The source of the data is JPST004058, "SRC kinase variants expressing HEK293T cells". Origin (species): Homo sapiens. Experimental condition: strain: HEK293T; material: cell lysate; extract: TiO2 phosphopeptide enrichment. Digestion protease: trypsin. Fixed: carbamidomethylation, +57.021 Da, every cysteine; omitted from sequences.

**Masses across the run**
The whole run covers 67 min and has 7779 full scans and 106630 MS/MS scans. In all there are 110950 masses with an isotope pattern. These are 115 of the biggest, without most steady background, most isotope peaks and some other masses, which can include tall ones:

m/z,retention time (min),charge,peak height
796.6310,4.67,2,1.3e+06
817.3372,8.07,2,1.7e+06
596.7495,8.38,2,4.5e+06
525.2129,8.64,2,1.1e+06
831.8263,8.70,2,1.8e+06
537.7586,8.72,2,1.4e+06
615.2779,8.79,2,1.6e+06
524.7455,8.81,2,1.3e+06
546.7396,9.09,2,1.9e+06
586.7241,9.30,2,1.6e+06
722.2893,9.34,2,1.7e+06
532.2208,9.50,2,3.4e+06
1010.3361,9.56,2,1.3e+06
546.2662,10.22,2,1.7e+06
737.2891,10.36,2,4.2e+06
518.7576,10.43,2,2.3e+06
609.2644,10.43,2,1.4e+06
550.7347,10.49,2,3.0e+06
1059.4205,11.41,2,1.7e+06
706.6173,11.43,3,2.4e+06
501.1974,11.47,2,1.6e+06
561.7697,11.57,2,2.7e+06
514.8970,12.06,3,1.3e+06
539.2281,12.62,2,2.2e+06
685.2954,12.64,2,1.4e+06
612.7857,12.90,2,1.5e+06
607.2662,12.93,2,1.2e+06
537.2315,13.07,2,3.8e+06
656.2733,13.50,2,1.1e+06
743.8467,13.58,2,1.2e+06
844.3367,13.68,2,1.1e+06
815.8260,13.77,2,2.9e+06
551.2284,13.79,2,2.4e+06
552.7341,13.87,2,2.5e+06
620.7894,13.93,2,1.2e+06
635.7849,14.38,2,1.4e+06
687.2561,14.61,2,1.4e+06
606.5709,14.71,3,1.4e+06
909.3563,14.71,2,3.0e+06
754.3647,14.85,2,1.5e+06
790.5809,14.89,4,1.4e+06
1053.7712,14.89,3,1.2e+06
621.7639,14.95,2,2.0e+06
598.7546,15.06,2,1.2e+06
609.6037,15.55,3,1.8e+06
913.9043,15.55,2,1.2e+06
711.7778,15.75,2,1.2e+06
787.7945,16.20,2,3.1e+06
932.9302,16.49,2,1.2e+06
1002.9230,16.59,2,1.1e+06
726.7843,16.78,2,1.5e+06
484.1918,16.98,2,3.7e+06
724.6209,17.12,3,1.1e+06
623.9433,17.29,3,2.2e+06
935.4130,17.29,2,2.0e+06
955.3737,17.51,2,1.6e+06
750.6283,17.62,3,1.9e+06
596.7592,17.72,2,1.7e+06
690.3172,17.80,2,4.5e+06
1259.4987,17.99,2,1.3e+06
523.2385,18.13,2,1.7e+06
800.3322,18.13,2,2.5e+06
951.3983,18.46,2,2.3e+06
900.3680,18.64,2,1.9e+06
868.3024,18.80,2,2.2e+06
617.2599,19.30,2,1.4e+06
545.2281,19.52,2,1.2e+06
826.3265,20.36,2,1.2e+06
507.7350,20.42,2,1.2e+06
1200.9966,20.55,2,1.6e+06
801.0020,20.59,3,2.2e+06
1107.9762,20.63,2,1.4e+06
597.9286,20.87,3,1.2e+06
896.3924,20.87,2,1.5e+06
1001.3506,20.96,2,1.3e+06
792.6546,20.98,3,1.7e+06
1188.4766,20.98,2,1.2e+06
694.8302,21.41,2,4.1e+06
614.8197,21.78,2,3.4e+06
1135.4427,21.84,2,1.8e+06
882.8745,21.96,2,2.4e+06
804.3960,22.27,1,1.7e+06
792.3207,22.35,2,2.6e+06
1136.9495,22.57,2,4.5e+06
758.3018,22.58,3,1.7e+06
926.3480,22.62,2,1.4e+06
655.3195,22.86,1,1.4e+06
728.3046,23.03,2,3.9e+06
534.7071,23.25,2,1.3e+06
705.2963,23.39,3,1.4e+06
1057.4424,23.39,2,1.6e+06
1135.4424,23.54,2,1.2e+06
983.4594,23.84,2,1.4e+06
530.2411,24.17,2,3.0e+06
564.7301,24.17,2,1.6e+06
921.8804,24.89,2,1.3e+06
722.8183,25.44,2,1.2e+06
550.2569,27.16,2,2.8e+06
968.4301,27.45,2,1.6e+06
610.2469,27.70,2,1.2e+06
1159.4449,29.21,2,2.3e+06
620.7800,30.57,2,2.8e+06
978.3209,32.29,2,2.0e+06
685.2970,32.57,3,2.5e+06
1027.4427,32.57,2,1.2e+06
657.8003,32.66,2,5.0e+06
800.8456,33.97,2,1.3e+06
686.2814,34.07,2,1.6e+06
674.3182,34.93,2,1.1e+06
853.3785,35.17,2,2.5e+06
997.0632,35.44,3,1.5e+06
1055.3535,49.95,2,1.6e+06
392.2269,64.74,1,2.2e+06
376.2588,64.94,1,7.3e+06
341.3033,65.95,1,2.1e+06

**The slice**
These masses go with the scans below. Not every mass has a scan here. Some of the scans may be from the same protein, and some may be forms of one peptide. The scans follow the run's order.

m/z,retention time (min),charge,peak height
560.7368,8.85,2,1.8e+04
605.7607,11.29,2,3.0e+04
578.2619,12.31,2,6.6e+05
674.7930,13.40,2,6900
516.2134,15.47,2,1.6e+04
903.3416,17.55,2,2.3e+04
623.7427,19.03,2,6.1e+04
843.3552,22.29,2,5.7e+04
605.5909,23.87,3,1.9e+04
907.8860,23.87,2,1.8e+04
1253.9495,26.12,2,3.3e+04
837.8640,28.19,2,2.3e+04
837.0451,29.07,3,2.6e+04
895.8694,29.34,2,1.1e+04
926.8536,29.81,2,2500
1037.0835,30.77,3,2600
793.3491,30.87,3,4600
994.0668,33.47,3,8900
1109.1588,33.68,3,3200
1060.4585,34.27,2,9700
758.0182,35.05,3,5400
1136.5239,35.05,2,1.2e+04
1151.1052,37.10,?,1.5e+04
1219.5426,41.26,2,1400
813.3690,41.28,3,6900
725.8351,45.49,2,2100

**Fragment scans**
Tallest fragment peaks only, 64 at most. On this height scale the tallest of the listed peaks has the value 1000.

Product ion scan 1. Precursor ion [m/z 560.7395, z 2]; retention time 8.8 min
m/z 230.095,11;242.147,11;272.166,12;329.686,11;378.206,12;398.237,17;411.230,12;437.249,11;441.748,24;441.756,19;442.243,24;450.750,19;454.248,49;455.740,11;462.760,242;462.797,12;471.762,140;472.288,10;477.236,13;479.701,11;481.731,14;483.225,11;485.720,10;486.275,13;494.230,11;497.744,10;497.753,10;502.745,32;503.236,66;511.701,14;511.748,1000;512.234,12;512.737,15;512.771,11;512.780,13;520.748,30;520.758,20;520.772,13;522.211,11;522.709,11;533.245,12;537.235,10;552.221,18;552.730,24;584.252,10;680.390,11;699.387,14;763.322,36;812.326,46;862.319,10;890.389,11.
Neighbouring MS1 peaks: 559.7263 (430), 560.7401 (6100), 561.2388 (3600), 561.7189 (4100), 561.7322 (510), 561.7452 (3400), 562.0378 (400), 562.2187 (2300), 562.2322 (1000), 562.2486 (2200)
Suggested sequence: S(+79.97)RGRS(+79.97)LER
Conf.: fairly high
Peak identities:
* 477.24 = y7^2
* 486.28 = y4-H3PO4
* 511.75 = p-H3PO4^2
* 537.24 = b4
* 552.22 = p-NH3^2
* 584.25 = y4
* 699.39 = y6-H3PO4

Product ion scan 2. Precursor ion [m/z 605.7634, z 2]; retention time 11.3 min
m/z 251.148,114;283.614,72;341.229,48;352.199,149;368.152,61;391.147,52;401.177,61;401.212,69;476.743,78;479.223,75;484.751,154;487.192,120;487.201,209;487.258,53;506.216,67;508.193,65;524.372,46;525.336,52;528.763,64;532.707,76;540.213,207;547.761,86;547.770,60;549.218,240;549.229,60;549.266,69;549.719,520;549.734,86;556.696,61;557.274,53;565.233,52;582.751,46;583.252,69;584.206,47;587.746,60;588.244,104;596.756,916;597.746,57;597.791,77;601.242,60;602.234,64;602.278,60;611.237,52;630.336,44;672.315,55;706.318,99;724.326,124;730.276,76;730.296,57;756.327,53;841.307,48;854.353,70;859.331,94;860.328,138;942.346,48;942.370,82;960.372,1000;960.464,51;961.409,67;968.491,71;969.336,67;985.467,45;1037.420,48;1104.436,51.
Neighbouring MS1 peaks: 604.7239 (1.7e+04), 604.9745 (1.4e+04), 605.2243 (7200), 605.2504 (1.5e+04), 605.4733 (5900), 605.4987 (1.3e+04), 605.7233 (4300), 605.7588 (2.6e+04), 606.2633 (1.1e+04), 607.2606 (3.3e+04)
Suggested sequence: IHTEENPY(+79.97)K
Conf.: high
Peak identities:
* 251.15 = b2
* 352.20 = b3
* 487.19 = y3
* 532.71 = b8^2
* 540.21 = y8-H2O^2
* 549.22 = y8^2
* 584.21 = y4-NH3
* 596.76 = p-H2O^2
* 601.24 = y4
* 706.32 = b6-H2O
* 724.33 = b6
* 730.28 = y5
* 841.31 = y6-H2O
* 859.33 = y6
* 942.37 = y7-H2O
* 960.37 = y7

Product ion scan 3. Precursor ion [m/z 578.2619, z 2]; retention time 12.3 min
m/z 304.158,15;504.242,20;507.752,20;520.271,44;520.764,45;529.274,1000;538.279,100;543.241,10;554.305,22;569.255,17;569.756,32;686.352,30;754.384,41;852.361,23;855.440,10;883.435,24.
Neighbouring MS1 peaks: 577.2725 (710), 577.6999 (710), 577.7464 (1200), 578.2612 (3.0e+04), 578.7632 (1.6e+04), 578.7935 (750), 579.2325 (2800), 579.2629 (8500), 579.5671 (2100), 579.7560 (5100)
Suggested sequence: AGSRLS(+79.97)AEER
Conf.: medium
Also possible: AGS(+79.97)RLSAEER, very low
Peak identities for the first candidate:
* 304.16 = y2
* 504.24 = y4
* 529.27 = p-H3PO4^2
* 554.31 = b6-H3PO4
* 569.26 = p-H2O^2
* 569.76 = p-NH3^2
* 686.35 = y6-H3PO4
* 754.38 = b8-H3PO4
* 852.36 = b8
* 883.44 = b9-H3PO4

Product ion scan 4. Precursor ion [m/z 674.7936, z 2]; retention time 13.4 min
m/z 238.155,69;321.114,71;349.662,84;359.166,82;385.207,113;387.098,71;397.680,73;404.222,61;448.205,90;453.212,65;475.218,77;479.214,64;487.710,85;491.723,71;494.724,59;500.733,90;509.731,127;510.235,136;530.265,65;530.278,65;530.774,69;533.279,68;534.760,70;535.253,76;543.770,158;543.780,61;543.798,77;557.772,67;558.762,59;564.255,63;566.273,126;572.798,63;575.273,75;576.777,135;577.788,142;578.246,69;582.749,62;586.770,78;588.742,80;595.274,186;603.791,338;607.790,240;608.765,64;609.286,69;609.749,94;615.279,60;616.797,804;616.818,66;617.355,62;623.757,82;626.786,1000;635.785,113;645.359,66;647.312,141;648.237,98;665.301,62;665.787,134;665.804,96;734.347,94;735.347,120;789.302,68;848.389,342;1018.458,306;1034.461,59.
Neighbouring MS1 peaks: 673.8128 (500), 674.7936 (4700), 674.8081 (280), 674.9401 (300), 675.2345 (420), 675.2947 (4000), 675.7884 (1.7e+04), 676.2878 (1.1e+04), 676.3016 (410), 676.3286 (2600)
Suggested sequence: RGSATSSSNTS(+79.97)LT
Conf.: fairly high
Also possible: RGSATSSSNT(+79.97)SLT, very low
Peak identities for the first candidate:
* 359.17 = b8-NH3^2
* 475.22 = b10^2
* 509.73 = b11-H3PO4^2
* 510.24 = b11-H3PO4^2 M+1
* 566.27 = b12-H3PO4^2
* 647.31 = b7
* 665.79 = p-H2O^2
* 734.35 = b8
* 789.30 = y7
* 848.39 = b9
* 1018.46 = b11-H3PO4

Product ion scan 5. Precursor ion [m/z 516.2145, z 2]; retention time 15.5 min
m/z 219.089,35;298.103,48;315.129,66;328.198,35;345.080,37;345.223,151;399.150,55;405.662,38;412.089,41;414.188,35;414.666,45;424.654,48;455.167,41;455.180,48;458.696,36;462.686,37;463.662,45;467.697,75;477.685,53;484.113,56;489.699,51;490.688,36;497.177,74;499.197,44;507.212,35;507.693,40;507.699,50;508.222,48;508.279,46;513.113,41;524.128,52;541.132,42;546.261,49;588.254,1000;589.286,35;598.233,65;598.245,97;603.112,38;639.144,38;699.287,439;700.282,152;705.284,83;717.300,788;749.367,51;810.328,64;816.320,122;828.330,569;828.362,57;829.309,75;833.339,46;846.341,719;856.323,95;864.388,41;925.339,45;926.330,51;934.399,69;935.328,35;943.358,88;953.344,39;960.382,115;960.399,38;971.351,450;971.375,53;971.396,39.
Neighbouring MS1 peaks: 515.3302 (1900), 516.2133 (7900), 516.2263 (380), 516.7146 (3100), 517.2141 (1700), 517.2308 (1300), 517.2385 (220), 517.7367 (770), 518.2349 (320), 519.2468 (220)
Suggested sequence: ANEEY(+79.97)GLR
Conf.: high
Peak identities:
* 298.10 = b3-NH3
* 315.13 = b3
* 328.20 = y3-NH3
* 345.22 = y3
* 414.67 = y6-H2O^2
* 507.21 = p-H2O^2
* 507.70 = p-NH3^2
* 588.25 = y4
* 699.29 = y5-H2O
* 700.28 = y5-NH3
* 717.30 = y5
* 828.33 = y6-H2O
* 829.31 = y6-NH3
* 846.34 = y6
* 943.36 = y7-NH3
* 960.38 = y7

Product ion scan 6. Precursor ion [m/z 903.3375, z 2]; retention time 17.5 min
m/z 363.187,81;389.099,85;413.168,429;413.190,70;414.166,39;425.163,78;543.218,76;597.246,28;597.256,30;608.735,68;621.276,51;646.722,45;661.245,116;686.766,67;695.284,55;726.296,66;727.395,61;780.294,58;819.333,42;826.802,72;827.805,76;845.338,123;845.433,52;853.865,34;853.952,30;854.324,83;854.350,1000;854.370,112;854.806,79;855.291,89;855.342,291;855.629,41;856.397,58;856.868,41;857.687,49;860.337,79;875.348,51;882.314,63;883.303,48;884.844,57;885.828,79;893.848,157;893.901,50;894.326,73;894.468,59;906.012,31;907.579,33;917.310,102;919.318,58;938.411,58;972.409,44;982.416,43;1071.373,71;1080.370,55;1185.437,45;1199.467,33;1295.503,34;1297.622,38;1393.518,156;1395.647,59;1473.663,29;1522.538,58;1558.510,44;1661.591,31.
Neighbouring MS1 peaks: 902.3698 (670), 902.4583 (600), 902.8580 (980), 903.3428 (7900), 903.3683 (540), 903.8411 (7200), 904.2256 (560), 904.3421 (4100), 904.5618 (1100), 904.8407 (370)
Suggested sequence: PGEEPSEYT(+79.97)DEEDTK
Conf.: medium
Also possible: PGEEPSEY(+79.97)TDEEDTK, very low
Peak identities for the first candidate:
* 363.19 = y3
* 413.17 = b4
* 597.26 = b6
* 621.28 = y5
* 726.30 = b7
* 819.33 = y7-H3PO4
* 854.35 = p-H3PO4^2
* 854.81 = y14^2
* 894.33 = p-H2O^2
* 917.31 = y7
* 972.41 = b9-H3PO4
* 982.42 = y8-H3PO4
* 1080.37 = y8
* 1295.50 = y11-H3PO4
* 1393.52 = y11
* 1522.54 = y12
* 1558.51 = b13

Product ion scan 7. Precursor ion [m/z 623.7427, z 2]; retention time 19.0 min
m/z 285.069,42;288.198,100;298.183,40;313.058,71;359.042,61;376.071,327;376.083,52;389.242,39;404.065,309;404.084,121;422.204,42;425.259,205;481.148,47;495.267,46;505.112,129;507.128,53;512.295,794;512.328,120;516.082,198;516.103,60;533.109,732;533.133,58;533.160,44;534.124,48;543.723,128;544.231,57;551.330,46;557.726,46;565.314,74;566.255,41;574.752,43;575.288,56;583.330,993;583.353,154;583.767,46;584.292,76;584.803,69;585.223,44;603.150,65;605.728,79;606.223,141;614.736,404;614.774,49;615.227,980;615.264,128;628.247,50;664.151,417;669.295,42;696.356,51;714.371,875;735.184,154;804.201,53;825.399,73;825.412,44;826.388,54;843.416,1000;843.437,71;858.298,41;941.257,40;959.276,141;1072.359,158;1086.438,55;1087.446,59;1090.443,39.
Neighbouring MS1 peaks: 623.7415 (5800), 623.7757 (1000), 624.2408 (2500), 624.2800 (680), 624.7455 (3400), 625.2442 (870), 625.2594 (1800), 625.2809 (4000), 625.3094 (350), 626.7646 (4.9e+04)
Suggested sequence: CY(+79.97)EMASHLR
Conf.: high
Peak identities:
* 288.20 = y2
* 376.07 = a2
* 404.07 = b2
* 422.20 = y7^2
* 425.26 = y3
* 495.27 = y4-NH3
* 505.11 = a3
* 512.30 = y4
* 533.11 = b3
* 543.72 = y8^2
* 565.31 = y5-H2O
* 574.75 = p-H3PO4^2
* 583.33 = y5
* 614.74 = p-H2O^2
* 615.23 = p-NH3^2
* 664.15 = b4
* 696.36 = y6-H2O
* 714.37 = y6
* 735.18 = b5
* 804.20 = b6-H2O
* 825.40 = y7-H2O
* 826.39 = y7-NH3
* 843.42 = y7
* 941.26 = b7-H2O
* 959.28 = b7
* 1072.36 = b8
* 1086.44 = y8
* 1087.45 = y8 M+1

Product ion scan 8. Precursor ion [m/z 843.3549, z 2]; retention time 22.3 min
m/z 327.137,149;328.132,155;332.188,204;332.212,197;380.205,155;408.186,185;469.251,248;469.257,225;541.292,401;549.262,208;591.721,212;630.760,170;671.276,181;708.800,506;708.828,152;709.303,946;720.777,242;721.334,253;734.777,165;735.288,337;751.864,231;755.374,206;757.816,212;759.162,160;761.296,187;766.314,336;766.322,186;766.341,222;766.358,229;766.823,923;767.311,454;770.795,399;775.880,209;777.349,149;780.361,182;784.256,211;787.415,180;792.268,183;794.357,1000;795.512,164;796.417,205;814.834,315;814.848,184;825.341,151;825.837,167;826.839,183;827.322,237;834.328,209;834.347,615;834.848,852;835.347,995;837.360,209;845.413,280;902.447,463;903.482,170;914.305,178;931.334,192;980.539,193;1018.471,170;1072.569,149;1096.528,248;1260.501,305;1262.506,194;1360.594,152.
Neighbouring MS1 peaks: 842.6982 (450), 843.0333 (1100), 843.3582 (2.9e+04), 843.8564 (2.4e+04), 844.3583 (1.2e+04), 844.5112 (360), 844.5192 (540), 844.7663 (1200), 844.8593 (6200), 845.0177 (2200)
Suggested sequence: no peptide assigned

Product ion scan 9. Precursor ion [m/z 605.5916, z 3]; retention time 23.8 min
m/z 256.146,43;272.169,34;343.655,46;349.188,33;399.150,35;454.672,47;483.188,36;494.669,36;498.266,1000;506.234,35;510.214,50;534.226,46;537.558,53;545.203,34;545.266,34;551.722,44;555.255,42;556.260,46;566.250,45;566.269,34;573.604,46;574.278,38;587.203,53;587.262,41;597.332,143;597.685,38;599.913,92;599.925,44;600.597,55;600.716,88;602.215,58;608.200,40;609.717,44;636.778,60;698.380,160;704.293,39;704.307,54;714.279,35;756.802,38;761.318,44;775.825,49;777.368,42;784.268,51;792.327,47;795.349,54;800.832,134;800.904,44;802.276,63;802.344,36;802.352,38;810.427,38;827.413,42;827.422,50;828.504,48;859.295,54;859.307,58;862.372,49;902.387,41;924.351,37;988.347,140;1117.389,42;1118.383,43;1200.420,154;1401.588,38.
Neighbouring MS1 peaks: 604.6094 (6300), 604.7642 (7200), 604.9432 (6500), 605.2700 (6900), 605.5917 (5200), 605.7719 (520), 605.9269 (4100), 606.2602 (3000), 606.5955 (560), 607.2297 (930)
Suggested sequence: RFSDS(+79.97)EGEETVPEPR
Conf.: fairly high
Also possible: RFS(+79.97)DSEGEETVPEPR, very low
Peak identities for the first candidate:
* 272.17 = y2
* 494.67 = b8^2
* 498.27 = y4
* 506.23 = b4
* 597.33 = y5
* 599.91 = p-NH3^3
* 600.72 = b10-H2O^2
* 609.72 = b10^2
* 698.38 = y6
* 704.29 = b6-H3PO4
* 761.32 = b7-H3PO4
* 784.27 = b6-H2O
* 802.28 = b6
* 827.42 = y7
* 859.30 = b7
* 988.35 = b8
* 1117.39 = b9
* 1118.38 = b9 M+1
* 1200.42 = b10-H2O

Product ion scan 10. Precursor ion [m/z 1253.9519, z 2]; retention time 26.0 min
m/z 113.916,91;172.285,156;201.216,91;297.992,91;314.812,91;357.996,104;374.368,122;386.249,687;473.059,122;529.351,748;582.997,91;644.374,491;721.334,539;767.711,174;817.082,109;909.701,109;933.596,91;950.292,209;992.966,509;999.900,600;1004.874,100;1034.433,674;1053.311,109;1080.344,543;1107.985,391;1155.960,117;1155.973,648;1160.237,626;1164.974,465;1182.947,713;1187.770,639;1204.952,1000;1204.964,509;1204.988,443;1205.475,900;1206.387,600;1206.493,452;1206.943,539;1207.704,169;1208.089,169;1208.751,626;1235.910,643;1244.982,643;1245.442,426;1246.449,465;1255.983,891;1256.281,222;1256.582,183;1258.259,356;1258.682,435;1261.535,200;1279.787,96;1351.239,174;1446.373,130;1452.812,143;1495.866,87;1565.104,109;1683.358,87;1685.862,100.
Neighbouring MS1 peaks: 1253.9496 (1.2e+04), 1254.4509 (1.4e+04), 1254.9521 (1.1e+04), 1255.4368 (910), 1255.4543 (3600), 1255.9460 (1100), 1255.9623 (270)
Suggested sequence: RKTS(+79.97)S(+79.97)DDES(+79.97)EEDEDDLLQR
Conf.: low
Also possible: RKT(+79.97)SS(+79.97)DDES(+79.97)EEDEDDLLQR, very low; RKT(+79.97)S(+79.97)SDDES(+79.97)EEDEDDLLQR, very low
Peak identities for the first candidate:
* 386.25 = b3
* 529.35 = y4
* 644.37 = y5
* 950.29 = b7
* 1204.96 = p-H3PO4^2
* 1205.48 = p-H3PO4^2 M+1
* 1245.44 = p-NH3^2
* 1261.54 = y10

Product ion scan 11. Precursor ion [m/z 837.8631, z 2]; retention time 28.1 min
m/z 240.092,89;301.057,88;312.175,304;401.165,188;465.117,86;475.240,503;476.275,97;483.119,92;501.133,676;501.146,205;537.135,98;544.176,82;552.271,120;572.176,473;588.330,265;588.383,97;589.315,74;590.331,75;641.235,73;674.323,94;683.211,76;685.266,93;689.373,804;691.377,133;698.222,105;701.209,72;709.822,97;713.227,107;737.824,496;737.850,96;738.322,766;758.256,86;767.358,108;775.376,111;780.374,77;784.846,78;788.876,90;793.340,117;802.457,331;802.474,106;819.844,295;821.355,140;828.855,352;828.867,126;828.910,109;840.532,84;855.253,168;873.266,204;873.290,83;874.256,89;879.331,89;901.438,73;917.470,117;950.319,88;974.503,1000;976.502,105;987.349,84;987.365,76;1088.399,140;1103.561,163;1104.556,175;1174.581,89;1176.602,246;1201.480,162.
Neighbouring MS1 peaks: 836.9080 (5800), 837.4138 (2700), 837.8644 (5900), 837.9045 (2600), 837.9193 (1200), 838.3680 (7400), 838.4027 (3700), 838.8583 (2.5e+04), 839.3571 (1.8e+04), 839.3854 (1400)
Suggested sequence: AEGY(+79.97)AEGDLTLYHR
Conf.: high
Peak identities:
* 301.06 = int GY(+79.97)
* 312.18 = y2
* 475.24 = y3
* 483.12 = b4-H2O
* 501.13 = b4
* 544.18 = a5
* 552.27 = y9^2
* 572.18 = b5
* 588.33 = y4
* 683.21 = b6-H2O
* 689.37 = y5
* 701.21 = b6
* 737.82 = y12^2
* 738.32 = y12^2 M+1
* 788.88 = p-H3PO4^2
* 793.34 = y13-H2O^2
* 802.46 = y6
* 828.86 = p-H2O^2
* 855.25 = b8-H2O
* 873.27 = b8
* 917.47 = y7
* 974.50 = y8
* 1103.56 = y9
* 1104.56 = y9 M+1
* 1174.58 = y10

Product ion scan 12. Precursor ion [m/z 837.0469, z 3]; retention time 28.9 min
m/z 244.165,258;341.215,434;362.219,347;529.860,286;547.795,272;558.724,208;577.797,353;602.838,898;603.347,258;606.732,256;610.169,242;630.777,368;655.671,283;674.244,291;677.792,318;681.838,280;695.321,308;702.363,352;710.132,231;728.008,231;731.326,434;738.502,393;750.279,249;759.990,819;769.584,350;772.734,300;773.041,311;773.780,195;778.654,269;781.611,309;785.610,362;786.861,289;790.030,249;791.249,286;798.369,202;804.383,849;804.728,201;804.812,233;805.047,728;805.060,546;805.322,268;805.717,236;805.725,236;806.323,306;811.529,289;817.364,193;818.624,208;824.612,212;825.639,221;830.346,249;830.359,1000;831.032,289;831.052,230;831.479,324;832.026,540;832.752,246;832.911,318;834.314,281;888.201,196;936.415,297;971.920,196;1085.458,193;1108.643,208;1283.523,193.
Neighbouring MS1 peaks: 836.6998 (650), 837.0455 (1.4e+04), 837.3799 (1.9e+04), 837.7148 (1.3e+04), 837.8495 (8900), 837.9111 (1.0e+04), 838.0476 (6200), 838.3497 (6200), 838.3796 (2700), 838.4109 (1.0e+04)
Suggested sequence: AASS(+79.97)DQLRDNS(+79.97)PPPAFKPEPPK
Conf.: low
Also possible: AAS(+79.97)SDQLRDNS(+79.97)PPPAFKPEPPK, very low; AAS(+79.97)S(+79.97)DQLRDNSPPPAFKPEPPK, very low
Peak identities for the first candidate:
* 244.17 = y2
* 341.22 = y3
* 602.84 = y11^2
* 750.28 = b13^2
* 804.38 = p-H3PO4^3
* 831.03 = p-H2O^3
* 834.31 = b15^2
* 971.92 = b17^2

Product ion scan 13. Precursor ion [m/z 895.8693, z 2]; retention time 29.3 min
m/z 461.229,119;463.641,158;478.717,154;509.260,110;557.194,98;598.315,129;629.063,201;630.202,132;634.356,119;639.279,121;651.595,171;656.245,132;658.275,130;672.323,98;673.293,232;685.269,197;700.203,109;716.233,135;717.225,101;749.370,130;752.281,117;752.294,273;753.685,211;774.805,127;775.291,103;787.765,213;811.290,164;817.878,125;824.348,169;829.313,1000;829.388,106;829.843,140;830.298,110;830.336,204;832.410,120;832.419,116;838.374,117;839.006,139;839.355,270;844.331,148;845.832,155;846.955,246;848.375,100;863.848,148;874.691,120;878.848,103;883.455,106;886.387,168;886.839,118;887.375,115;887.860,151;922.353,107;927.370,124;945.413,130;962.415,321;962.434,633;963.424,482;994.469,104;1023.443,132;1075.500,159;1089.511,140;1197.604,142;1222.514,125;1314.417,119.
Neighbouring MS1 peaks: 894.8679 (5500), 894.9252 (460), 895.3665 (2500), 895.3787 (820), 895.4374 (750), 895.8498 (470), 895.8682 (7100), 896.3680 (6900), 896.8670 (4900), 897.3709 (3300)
Suggested sequence: DKNDY(+79.97)LPLY(+79.97)SSSTK
Conf.: fairly high
Peak identities:
* 509.26 = y5
* 685.27 = b10^2
* 716.23 = b5
* 752.28 = y6
* 811.29 = b6-H2O
* 829.31 = b6
* 829.84 = y13-NH3^2
* 945.41 = y8-NH3
* 962.42 = y8
* 1075.50 = y9

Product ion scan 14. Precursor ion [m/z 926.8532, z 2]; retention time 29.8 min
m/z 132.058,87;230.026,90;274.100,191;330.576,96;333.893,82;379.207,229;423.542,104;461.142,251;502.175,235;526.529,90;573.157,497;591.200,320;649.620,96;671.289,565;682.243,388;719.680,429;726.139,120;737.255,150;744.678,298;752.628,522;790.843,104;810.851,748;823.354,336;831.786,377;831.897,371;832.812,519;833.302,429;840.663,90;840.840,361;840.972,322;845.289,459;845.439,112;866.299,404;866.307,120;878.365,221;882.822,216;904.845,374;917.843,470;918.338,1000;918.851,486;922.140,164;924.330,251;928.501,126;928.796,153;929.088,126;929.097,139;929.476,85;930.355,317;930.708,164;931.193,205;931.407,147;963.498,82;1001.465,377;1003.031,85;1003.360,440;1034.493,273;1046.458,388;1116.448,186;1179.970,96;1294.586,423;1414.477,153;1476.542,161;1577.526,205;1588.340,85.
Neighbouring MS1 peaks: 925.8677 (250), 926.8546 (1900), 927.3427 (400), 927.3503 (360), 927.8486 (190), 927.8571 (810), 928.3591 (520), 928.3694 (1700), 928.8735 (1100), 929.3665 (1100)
Suggested sequence: GDQCEFLHEY(+79.97)DMTK
Conf.: high
Peak identities:
* 379.21 = y3
* 461.14 = b4
* 502.18 = y7^2
* 573.16 = b5-NH3
* 737.26 = b6
* 833.30 = b7-NH3
* 840.84 = y12^2
* 845.29 = b13-NH3^2
* 866.30 = y6
* 917.84 = p-H2O^2
* 918.34 = p-NH3^2
* 1003.36 = y7
* 1116.45 = b9

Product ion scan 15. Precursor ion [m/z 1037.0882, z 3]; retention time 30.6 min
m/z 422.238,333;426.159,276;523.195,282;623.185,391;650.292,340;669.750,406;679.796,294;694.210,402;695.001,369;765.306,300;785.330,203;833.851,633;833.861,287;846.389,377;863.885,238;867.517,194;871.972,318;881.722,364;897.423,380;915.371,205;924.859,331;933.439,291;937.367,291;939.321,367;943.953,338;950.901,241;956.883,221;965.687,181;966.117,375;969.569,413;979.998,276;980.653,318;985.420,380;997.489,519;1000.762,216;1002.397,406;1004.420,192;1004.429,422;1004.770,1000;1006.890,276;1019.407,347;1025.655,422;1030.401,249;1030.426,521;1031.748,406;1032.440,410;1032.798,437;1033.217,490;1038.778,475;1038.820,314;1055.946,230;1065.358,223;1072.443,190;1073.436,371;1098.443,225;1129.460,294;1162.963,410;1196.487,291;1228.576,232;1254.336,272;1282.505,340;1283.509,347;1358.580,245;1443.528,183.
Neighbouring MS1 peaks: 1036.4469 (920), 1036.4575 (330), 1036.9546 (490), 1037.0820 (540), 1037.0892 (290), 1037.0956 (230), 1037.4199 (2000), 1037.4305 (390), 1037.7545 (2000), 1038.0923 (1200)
Suggested sequence: SIDTES(+79.97)QGSSHFSPPDDIGSAESNCNYK
Conf.: very low
Also possible: SIDTESQGS(+79.97)SHFSPPDDIGSAESNCNYK, very low; SIDTESQGSSHFS(+79.97)PPDDIGSAESNCNYK, very low; SIDTESQGSS(+79.97)HFSPPDDIGSAESNCNYK, very low
Peak identities for the first candidate:
* 669.75 = b12-H2O^2
* 785.33 = y6
* 833.85 = y15^2
* 950.90 = y17^2
* 985.42 = y8
* 1004.43 = p-H3PO4^3
* 1004.77 = p-H3PO4^3 M+1
* 1019.41 = b19^2
* 1072.44 = y9
* 1098.44 = b21^2
* 1129.46 = y10
* 1162.96 = b22^2
* 1282.51 = y23^2
* 1443.53 = b13

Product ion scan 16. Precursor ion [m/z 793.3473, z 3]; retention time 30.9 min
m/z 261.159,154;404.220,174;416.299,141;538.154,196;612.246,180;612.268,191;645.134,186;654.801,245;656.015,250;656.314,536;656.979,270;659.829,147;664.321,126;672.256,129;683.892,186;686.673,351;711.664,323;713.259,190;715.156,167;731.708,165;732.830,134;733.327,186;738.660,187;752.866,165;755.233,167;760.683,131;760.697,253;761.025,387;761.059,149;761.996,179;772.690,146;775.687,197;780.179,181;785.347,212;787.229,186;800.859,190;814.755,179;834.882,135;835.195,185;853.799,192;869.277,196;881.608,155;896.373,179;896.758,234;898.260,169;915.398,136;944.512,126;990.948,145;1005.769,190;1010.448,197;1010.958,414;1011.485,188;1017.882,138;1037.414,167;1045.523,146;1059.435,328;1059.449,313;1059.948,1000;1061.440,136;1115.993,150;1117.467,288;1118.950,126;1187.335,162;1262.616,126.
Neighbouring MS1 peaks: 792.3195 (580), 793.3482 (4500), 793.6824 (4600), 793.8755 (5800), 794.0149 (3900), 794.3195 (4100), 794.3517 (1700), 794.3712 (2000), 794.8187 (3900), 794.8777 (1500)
Suggested sequence: FLGSDEEDKDSLQELS(+79.97)TEQK
Conf.: medium
Also possible: FLGSDEEDKDSLQELST(+79.97)EQK, very low
Peak identities for the first candidate:
* 261.16 = b2
* 404.22 = y3
* 612.25 = b11^2
* 672.26 = y5
* 732.83 = b13^2
* 733.33 = b13^2 M+1
* 760.68 = p-H3PO4^3
* 785.35 = y6
* 800.86 = y13^2
* 896.37 = y7-H2O
* 1010.45 = y18-H3PO4^2
* 1010.96 = y18-H3PO4^2 M+1
* 1059.44 = y18^2
* 1115.99 = y19^2

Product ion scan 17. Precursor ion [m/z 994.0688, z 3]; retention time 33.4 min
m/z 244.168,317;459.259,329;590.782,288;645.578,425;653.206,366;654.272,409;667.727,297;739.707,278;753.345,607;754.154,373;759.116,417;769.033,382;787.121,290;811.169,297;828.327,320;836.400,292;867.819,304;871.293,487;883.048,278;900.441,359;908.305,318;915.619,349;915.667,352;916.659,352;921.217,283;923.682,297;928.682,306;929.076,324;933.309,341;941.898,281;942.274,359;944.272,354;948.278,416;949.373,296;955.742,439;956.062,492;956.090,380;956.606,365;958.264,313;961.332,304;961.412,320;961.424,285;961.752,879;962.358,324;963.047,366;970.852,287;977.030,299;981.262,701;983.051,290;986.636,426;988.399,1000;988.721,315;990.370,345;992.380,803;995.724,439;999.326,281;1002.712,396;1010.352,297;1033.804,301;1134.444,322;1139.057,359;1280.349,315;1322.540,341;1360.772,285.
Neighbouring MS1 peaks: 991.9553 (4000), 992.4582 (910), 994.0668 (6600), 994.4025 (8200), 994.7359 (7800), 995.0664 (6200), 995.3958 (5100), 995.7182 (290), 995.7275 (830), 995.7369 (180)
Suggested sequence: not identified

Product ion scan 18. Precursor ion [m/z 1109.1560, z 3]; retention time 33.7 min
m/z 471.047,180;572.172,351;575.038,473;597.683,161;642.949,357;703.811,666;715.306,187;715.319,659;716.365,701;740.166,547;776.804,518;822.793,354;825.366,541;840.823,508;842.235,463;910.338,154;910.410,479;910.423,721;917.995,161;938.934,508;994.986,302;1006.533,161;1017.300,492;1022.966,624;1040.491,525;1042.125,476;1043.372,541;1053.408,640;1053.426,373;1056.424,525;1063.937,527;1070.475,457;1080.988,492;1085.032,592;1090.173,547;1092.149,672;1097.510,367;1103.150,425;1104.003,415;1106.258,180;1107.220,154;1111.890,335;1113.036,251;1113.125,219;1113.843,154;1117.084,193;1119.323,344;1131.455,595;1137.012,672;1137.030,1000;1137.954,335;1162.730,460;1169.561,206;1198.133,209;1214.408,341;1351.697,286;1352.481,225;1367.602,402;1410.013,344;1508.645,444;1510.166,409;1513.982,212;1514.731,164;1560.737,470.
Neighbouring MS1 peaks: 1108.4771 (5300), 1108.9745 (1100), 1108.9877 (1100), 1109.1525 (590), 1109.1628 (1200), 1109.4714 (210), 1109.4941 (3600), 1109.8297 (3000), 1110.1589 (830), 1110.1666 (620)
Suggested sequence: KY(+79.97)TELPHGAISEDQAVGPADIPCDSTGQTST
Conf.: low
Peak identities:
* 703.81 = b12^2
* 715.31 = b5
* 825.37 = b14^2
* 910.42 = b16^2
* 938.93 = b17^2
* 1022.97 = b19^2
* 1053.41 = y10
* 1103.15 = p-H2O^3
* 1137.03 = b21^2

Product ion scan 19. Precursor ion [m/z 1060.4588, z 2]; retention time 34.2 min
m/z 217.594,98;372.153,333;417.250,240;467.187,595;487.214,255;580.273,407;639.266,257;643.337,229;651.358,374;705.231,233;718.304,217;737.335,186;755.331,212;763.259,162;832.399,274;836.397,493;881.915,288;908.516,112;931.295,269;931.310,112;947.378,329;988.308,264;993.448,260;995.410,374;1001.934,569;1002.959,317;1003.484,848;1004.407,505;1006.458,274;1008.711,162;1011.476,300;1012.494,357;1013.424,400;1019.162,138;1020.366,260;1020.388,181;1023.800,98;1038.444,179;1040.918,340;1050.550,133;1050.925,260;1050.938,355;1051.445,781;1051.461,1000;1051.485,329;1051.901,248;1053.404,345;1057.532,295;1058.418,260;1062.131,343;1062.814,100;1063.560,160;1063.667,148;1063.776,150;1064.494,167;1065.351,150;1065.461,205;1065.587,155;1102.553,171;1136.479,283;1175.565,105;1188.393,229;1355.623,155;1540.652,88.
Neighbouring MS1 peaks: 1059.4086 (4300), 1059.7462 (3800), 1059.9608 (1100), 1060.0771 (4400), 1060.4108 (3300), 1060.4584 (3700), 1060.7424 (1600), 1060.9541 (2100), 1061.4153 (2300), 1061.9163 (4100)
Suggested sequence: EAEHLS(+79.97)SPWGESSPEELR
Conf.: low
Also possible: EAEHLSS(+79.97)PWGESSPEELR, low
Peak identities for the first candidate:
* 417.25 = y3
* 467.19 = b4
* 580.27 = b5
* 643.34 = y5
* 1003.48 = y9
* 1011.48 = p-H3PO4^2
* 1051.45 = p-H2O^2
* 1355.62 = y12-H2O
* 1540.65 = y13

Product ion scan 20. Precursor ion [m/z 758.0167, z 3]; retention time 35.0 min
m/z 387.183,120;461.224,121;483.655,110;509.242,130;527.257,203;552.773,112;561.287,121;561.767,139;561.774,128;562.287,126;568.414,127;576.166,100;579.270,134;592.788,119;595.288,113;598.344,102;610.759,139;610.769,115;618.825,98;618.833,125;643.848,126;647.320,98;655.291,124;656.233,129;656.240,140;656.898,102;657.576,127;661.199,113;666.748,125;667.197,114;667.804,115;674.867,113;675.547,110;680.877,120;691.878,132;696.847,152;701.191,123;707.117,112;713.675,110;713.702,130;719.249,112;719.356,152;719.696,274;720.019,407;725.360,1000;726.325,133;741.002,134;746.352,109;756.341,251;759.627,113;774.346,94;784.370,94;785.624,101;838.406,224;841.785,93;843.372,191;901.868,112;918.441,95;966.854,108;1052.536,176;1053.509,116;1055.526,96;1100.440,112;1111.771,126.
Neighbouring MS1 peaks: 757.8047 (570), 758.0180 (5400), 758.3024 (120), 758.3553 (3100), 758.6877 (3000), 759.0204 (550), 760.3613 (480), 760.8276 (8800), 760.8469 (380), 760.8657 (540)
Suggested sequence: QPLEQNQTIS(+79.97)PLSTYEESK
Conf.: fairly high
Peak identities:
* 527.26 = y9^2
* 561.77 = y10-H3PO4^2
* 562.29 = int PLSTY
* 610.76 = y10^2
* 655.29 = y5
* 725.36 = p-H3PO4^3
* 756.34 = y6
* 838.41 = b7
* 843.37 = y7
* 918.44 = y16-H3PO4^2
* 1052.54 = b9
* 1053.51 = y9

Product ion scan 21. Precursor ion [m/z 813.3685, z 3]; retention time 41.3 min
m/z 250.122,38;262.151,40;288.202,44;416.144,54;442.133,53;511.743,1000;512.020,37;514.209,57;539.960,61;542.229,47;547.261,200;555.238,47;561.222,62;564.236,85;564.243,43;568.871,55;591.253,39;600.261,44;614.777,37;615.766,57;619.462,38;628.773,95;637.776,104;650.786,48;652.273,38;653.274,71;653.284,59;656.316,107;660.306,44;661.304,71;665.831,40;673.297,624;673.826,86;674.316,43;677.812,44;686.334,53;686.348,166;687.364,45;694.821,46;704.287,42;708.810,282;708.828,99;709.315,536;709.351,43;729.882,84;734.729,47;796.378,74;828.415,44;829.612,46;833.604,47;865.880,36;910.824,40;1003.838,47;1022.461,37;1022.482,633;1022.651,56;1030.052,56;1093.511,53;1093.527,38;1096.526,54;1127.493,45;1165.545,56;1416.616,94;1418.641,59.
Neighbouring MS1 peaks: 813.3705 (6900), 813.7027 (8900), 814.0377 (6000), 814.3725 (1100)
Suggested sequence: ATRDELPY(+79.97)TFAAPESYEELR
Conf.: fairly high
Peak identities:
* 288.20 = y2
* 511.74 = y8^2
* 547.26 = y9^2
* 555.24 = b9-H2O^2
* 564.24 = b9^2
* 628.77 = b10-H2O^2
* 637.78 = b10^2
* 656.32 = y11^2
* 673.30 = b11^2
* 686.35 = b6
* 708.81 = b12^2
* 709.35 = y5
* 796.38 = y6
* 1022.48 = y8
* 1093.51 = y9
* 1127.49 = b9
* 1416.62 = b12

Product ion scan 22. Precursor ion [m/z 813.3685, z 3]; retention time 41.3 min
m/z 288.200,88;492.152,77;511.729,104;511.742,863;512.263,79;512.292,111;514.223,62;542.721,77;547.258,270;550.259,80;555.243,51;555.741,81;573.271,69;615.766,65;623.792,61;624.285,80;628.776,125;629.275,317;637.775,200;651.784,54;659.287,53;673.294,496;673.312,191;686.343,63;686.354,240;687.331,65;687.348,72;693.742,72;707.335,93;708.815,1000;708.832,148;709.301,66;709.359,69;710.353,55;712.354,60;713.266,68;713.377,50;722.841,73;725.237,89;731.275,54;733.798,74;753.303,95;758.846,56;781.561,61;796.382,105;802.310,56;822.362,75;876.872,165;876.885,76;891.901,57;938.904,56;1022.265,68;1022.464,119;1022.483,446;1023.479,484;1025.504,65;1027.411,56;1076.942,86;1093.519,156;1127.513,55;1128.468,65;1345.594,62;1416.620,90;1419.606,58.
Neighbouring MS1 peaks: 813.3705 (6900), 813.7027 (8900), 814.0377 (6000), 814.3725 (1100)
Same precursor as scan 21 and at about the same time. Recurring here: that scan's b12^2, y2, y5, y6, y8, y8^2, y9 and y9^2.
Suggested sequence: ATRDELPY(+79.97)TFAAPESYEELR
Conf.: fairly high
Peak identities:
* 288.20 = y2
* 492.15 = int Y(+79.97)TF
* 511.74 = y8^2
* 547.26 = y9^2
* 555.24 = b5-H2O
* 573.27 = b5
* 628.78 = b10-H2O^2
* 629.28 = b10-NH3^2
* 637.78 = b10^2
* 673.29 = b11^2
* 686.34 = b6
* 708.82 = b12^2
* 709.36 = y5
* 731.28 = int PY(+79.97)TFAA
* 796.38 = y6
* 876.89 = y14^2
* 1022.48 = y8
* 1023.48 = y8 M+1
* 1093.52 = y9
* 1345.59 = b11
* 1416.62 = b12

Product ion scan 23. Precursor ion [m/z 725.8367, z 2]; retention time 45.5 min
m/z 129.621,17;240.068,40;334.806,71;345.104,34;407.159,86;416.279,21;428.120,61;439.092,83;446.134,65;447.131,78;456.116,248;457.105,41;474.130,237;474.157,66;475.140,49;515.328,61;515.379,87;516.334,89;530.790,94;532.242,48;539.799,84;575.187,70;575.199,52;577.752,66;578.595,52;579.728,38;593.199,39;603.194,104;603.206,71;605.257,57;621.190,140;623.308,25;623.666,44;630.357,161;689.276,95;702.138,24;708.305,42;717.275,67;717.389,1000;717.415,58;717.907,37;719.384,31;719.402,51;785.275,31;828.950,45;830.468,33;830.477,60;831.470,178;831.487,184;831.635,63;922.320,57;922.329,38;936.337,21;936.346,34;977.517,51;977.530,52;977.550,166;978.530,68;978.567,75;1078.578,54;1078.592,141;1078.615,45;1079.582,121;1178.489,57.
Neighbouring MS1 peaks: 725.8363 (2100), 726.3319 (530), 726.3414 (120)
Suggested sequence: Y(+79.97)ETFISDVLQR
Conf.: high
Peak identities:
* 446.13 = a3
* 456.12 = b3-H2O
* 474.13 = b3
* 515.33 = y4
* 530.79 = y9-H2O^2
* 539.80 = y9^2
* 593.20 = a4
* 603.19 = b4-H2O
* 621.19 = b4
* 630.36 = y5
* 717.39 = y6
* 830.48 = y7
* 936.34 = b7
* 977.55 = y8
* 1078.59 = y9

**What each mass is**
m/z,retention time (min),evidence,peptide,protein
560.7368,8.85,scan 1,S(+79.97)RGRS(+79.97)LER,TJP2
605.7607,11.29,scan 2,IHTEENPY(+79.97)K,ZNF761 (or a close relative)
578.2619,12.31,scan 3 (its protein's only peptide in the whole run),AGSRLS(+79.97)AEER (site uncertain),STX12 (rests on one peptide)
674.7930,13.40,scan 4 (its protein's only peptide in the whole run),RGSATSSSNTS(+79.97)LT (site uncertain),FSD1 (rests on one peptide)
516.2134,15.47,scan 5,ANEEY(+79.97)GLR,TJP2
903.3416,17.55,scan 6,PGEEPSEYT(+79.97)DEEDTK (site uncertain),PGRMC2
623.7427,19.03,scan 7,CY(+79.97)EMASHLR,PFN1
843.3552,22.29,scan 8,not assigned,-
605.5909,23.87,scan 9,RFSDS(+79.97)EGEETVPEPR (site uncertain),CLN3
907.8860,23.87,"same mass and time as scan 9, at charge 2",RFSDS(+79.97)EGEETVPEPR (site uncertain),CLN3
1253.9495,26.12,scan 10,RKTS(+79.97)S(+79.97)DDES(+79.97)EEDEDDLLQR (only a guess),"UTP18, if the peptide is right"
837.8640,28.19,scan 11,AEGY(+79.97)AEGDLTLYHR,FTSJ3
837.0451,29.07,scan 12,AASS(+79.97)DQLRDNS(+79.97)PPPAFKPEPPK (site uncertain),TJP2
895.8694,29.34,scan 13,DKNDY(+79.97)LPLY(+79.97)SSSTK,ZNF148
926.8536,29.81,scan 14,GDQCEFLHEY(+79.97)DMTK,CPSF4
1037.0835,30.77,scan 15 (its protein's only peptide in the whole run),SIDTES(+79.97)QGSSHFSPPDDIGSAESNCNYK (only a guess),"MFAP3, if the peptide is right (rests on one peptide)"
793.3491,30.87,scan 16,FLGSDEEDKDSLQELS(+79.97)TEQK (site uncertain),NUP88
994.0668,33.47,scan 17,not assigned,-
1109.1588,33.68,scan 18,KY(+79.97)TELPHGAISEDQAVGPADIPCDSTGQTST (uncertain),"DCTPP1, if the peptide is right"
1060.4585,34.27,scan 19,EAEHLS(+79.97)SPWGESSPEELR (site uncertain),WDR59
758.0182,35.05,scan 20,QPLEQNQTIS(+79.97)PLSTYEESK,ZNF148
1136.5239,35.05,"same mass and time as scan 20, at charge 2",QPLEQNQTIS(+79.97)PLSTYEESK,ZNF148
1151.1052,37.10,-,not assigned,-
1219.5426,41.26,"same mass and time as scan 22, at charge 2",ATRDELPY(+79.97)TFAAPESYEELR,NOP14
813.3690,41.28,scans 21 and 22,ATRDELPY(+79.97)TFAAPESYEELR,NOP14
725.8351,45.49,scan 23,Y(+79.97)ETFISDVLQR,UXT

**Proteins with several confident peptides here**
- Scans 1, 5 and 12: 3 peptides of Tight junction protein 2 (TJP2, Q9UDY2). These scans cover residues 196-203, 315-322 and 976-997 of its 1190 residues.
- Scans 13 and 20: 2 peptides of Zinc finger protein 148 (ZNF148, Q9UQR1). These scans cover residues 341-354 and 403-421 of its 794 residues.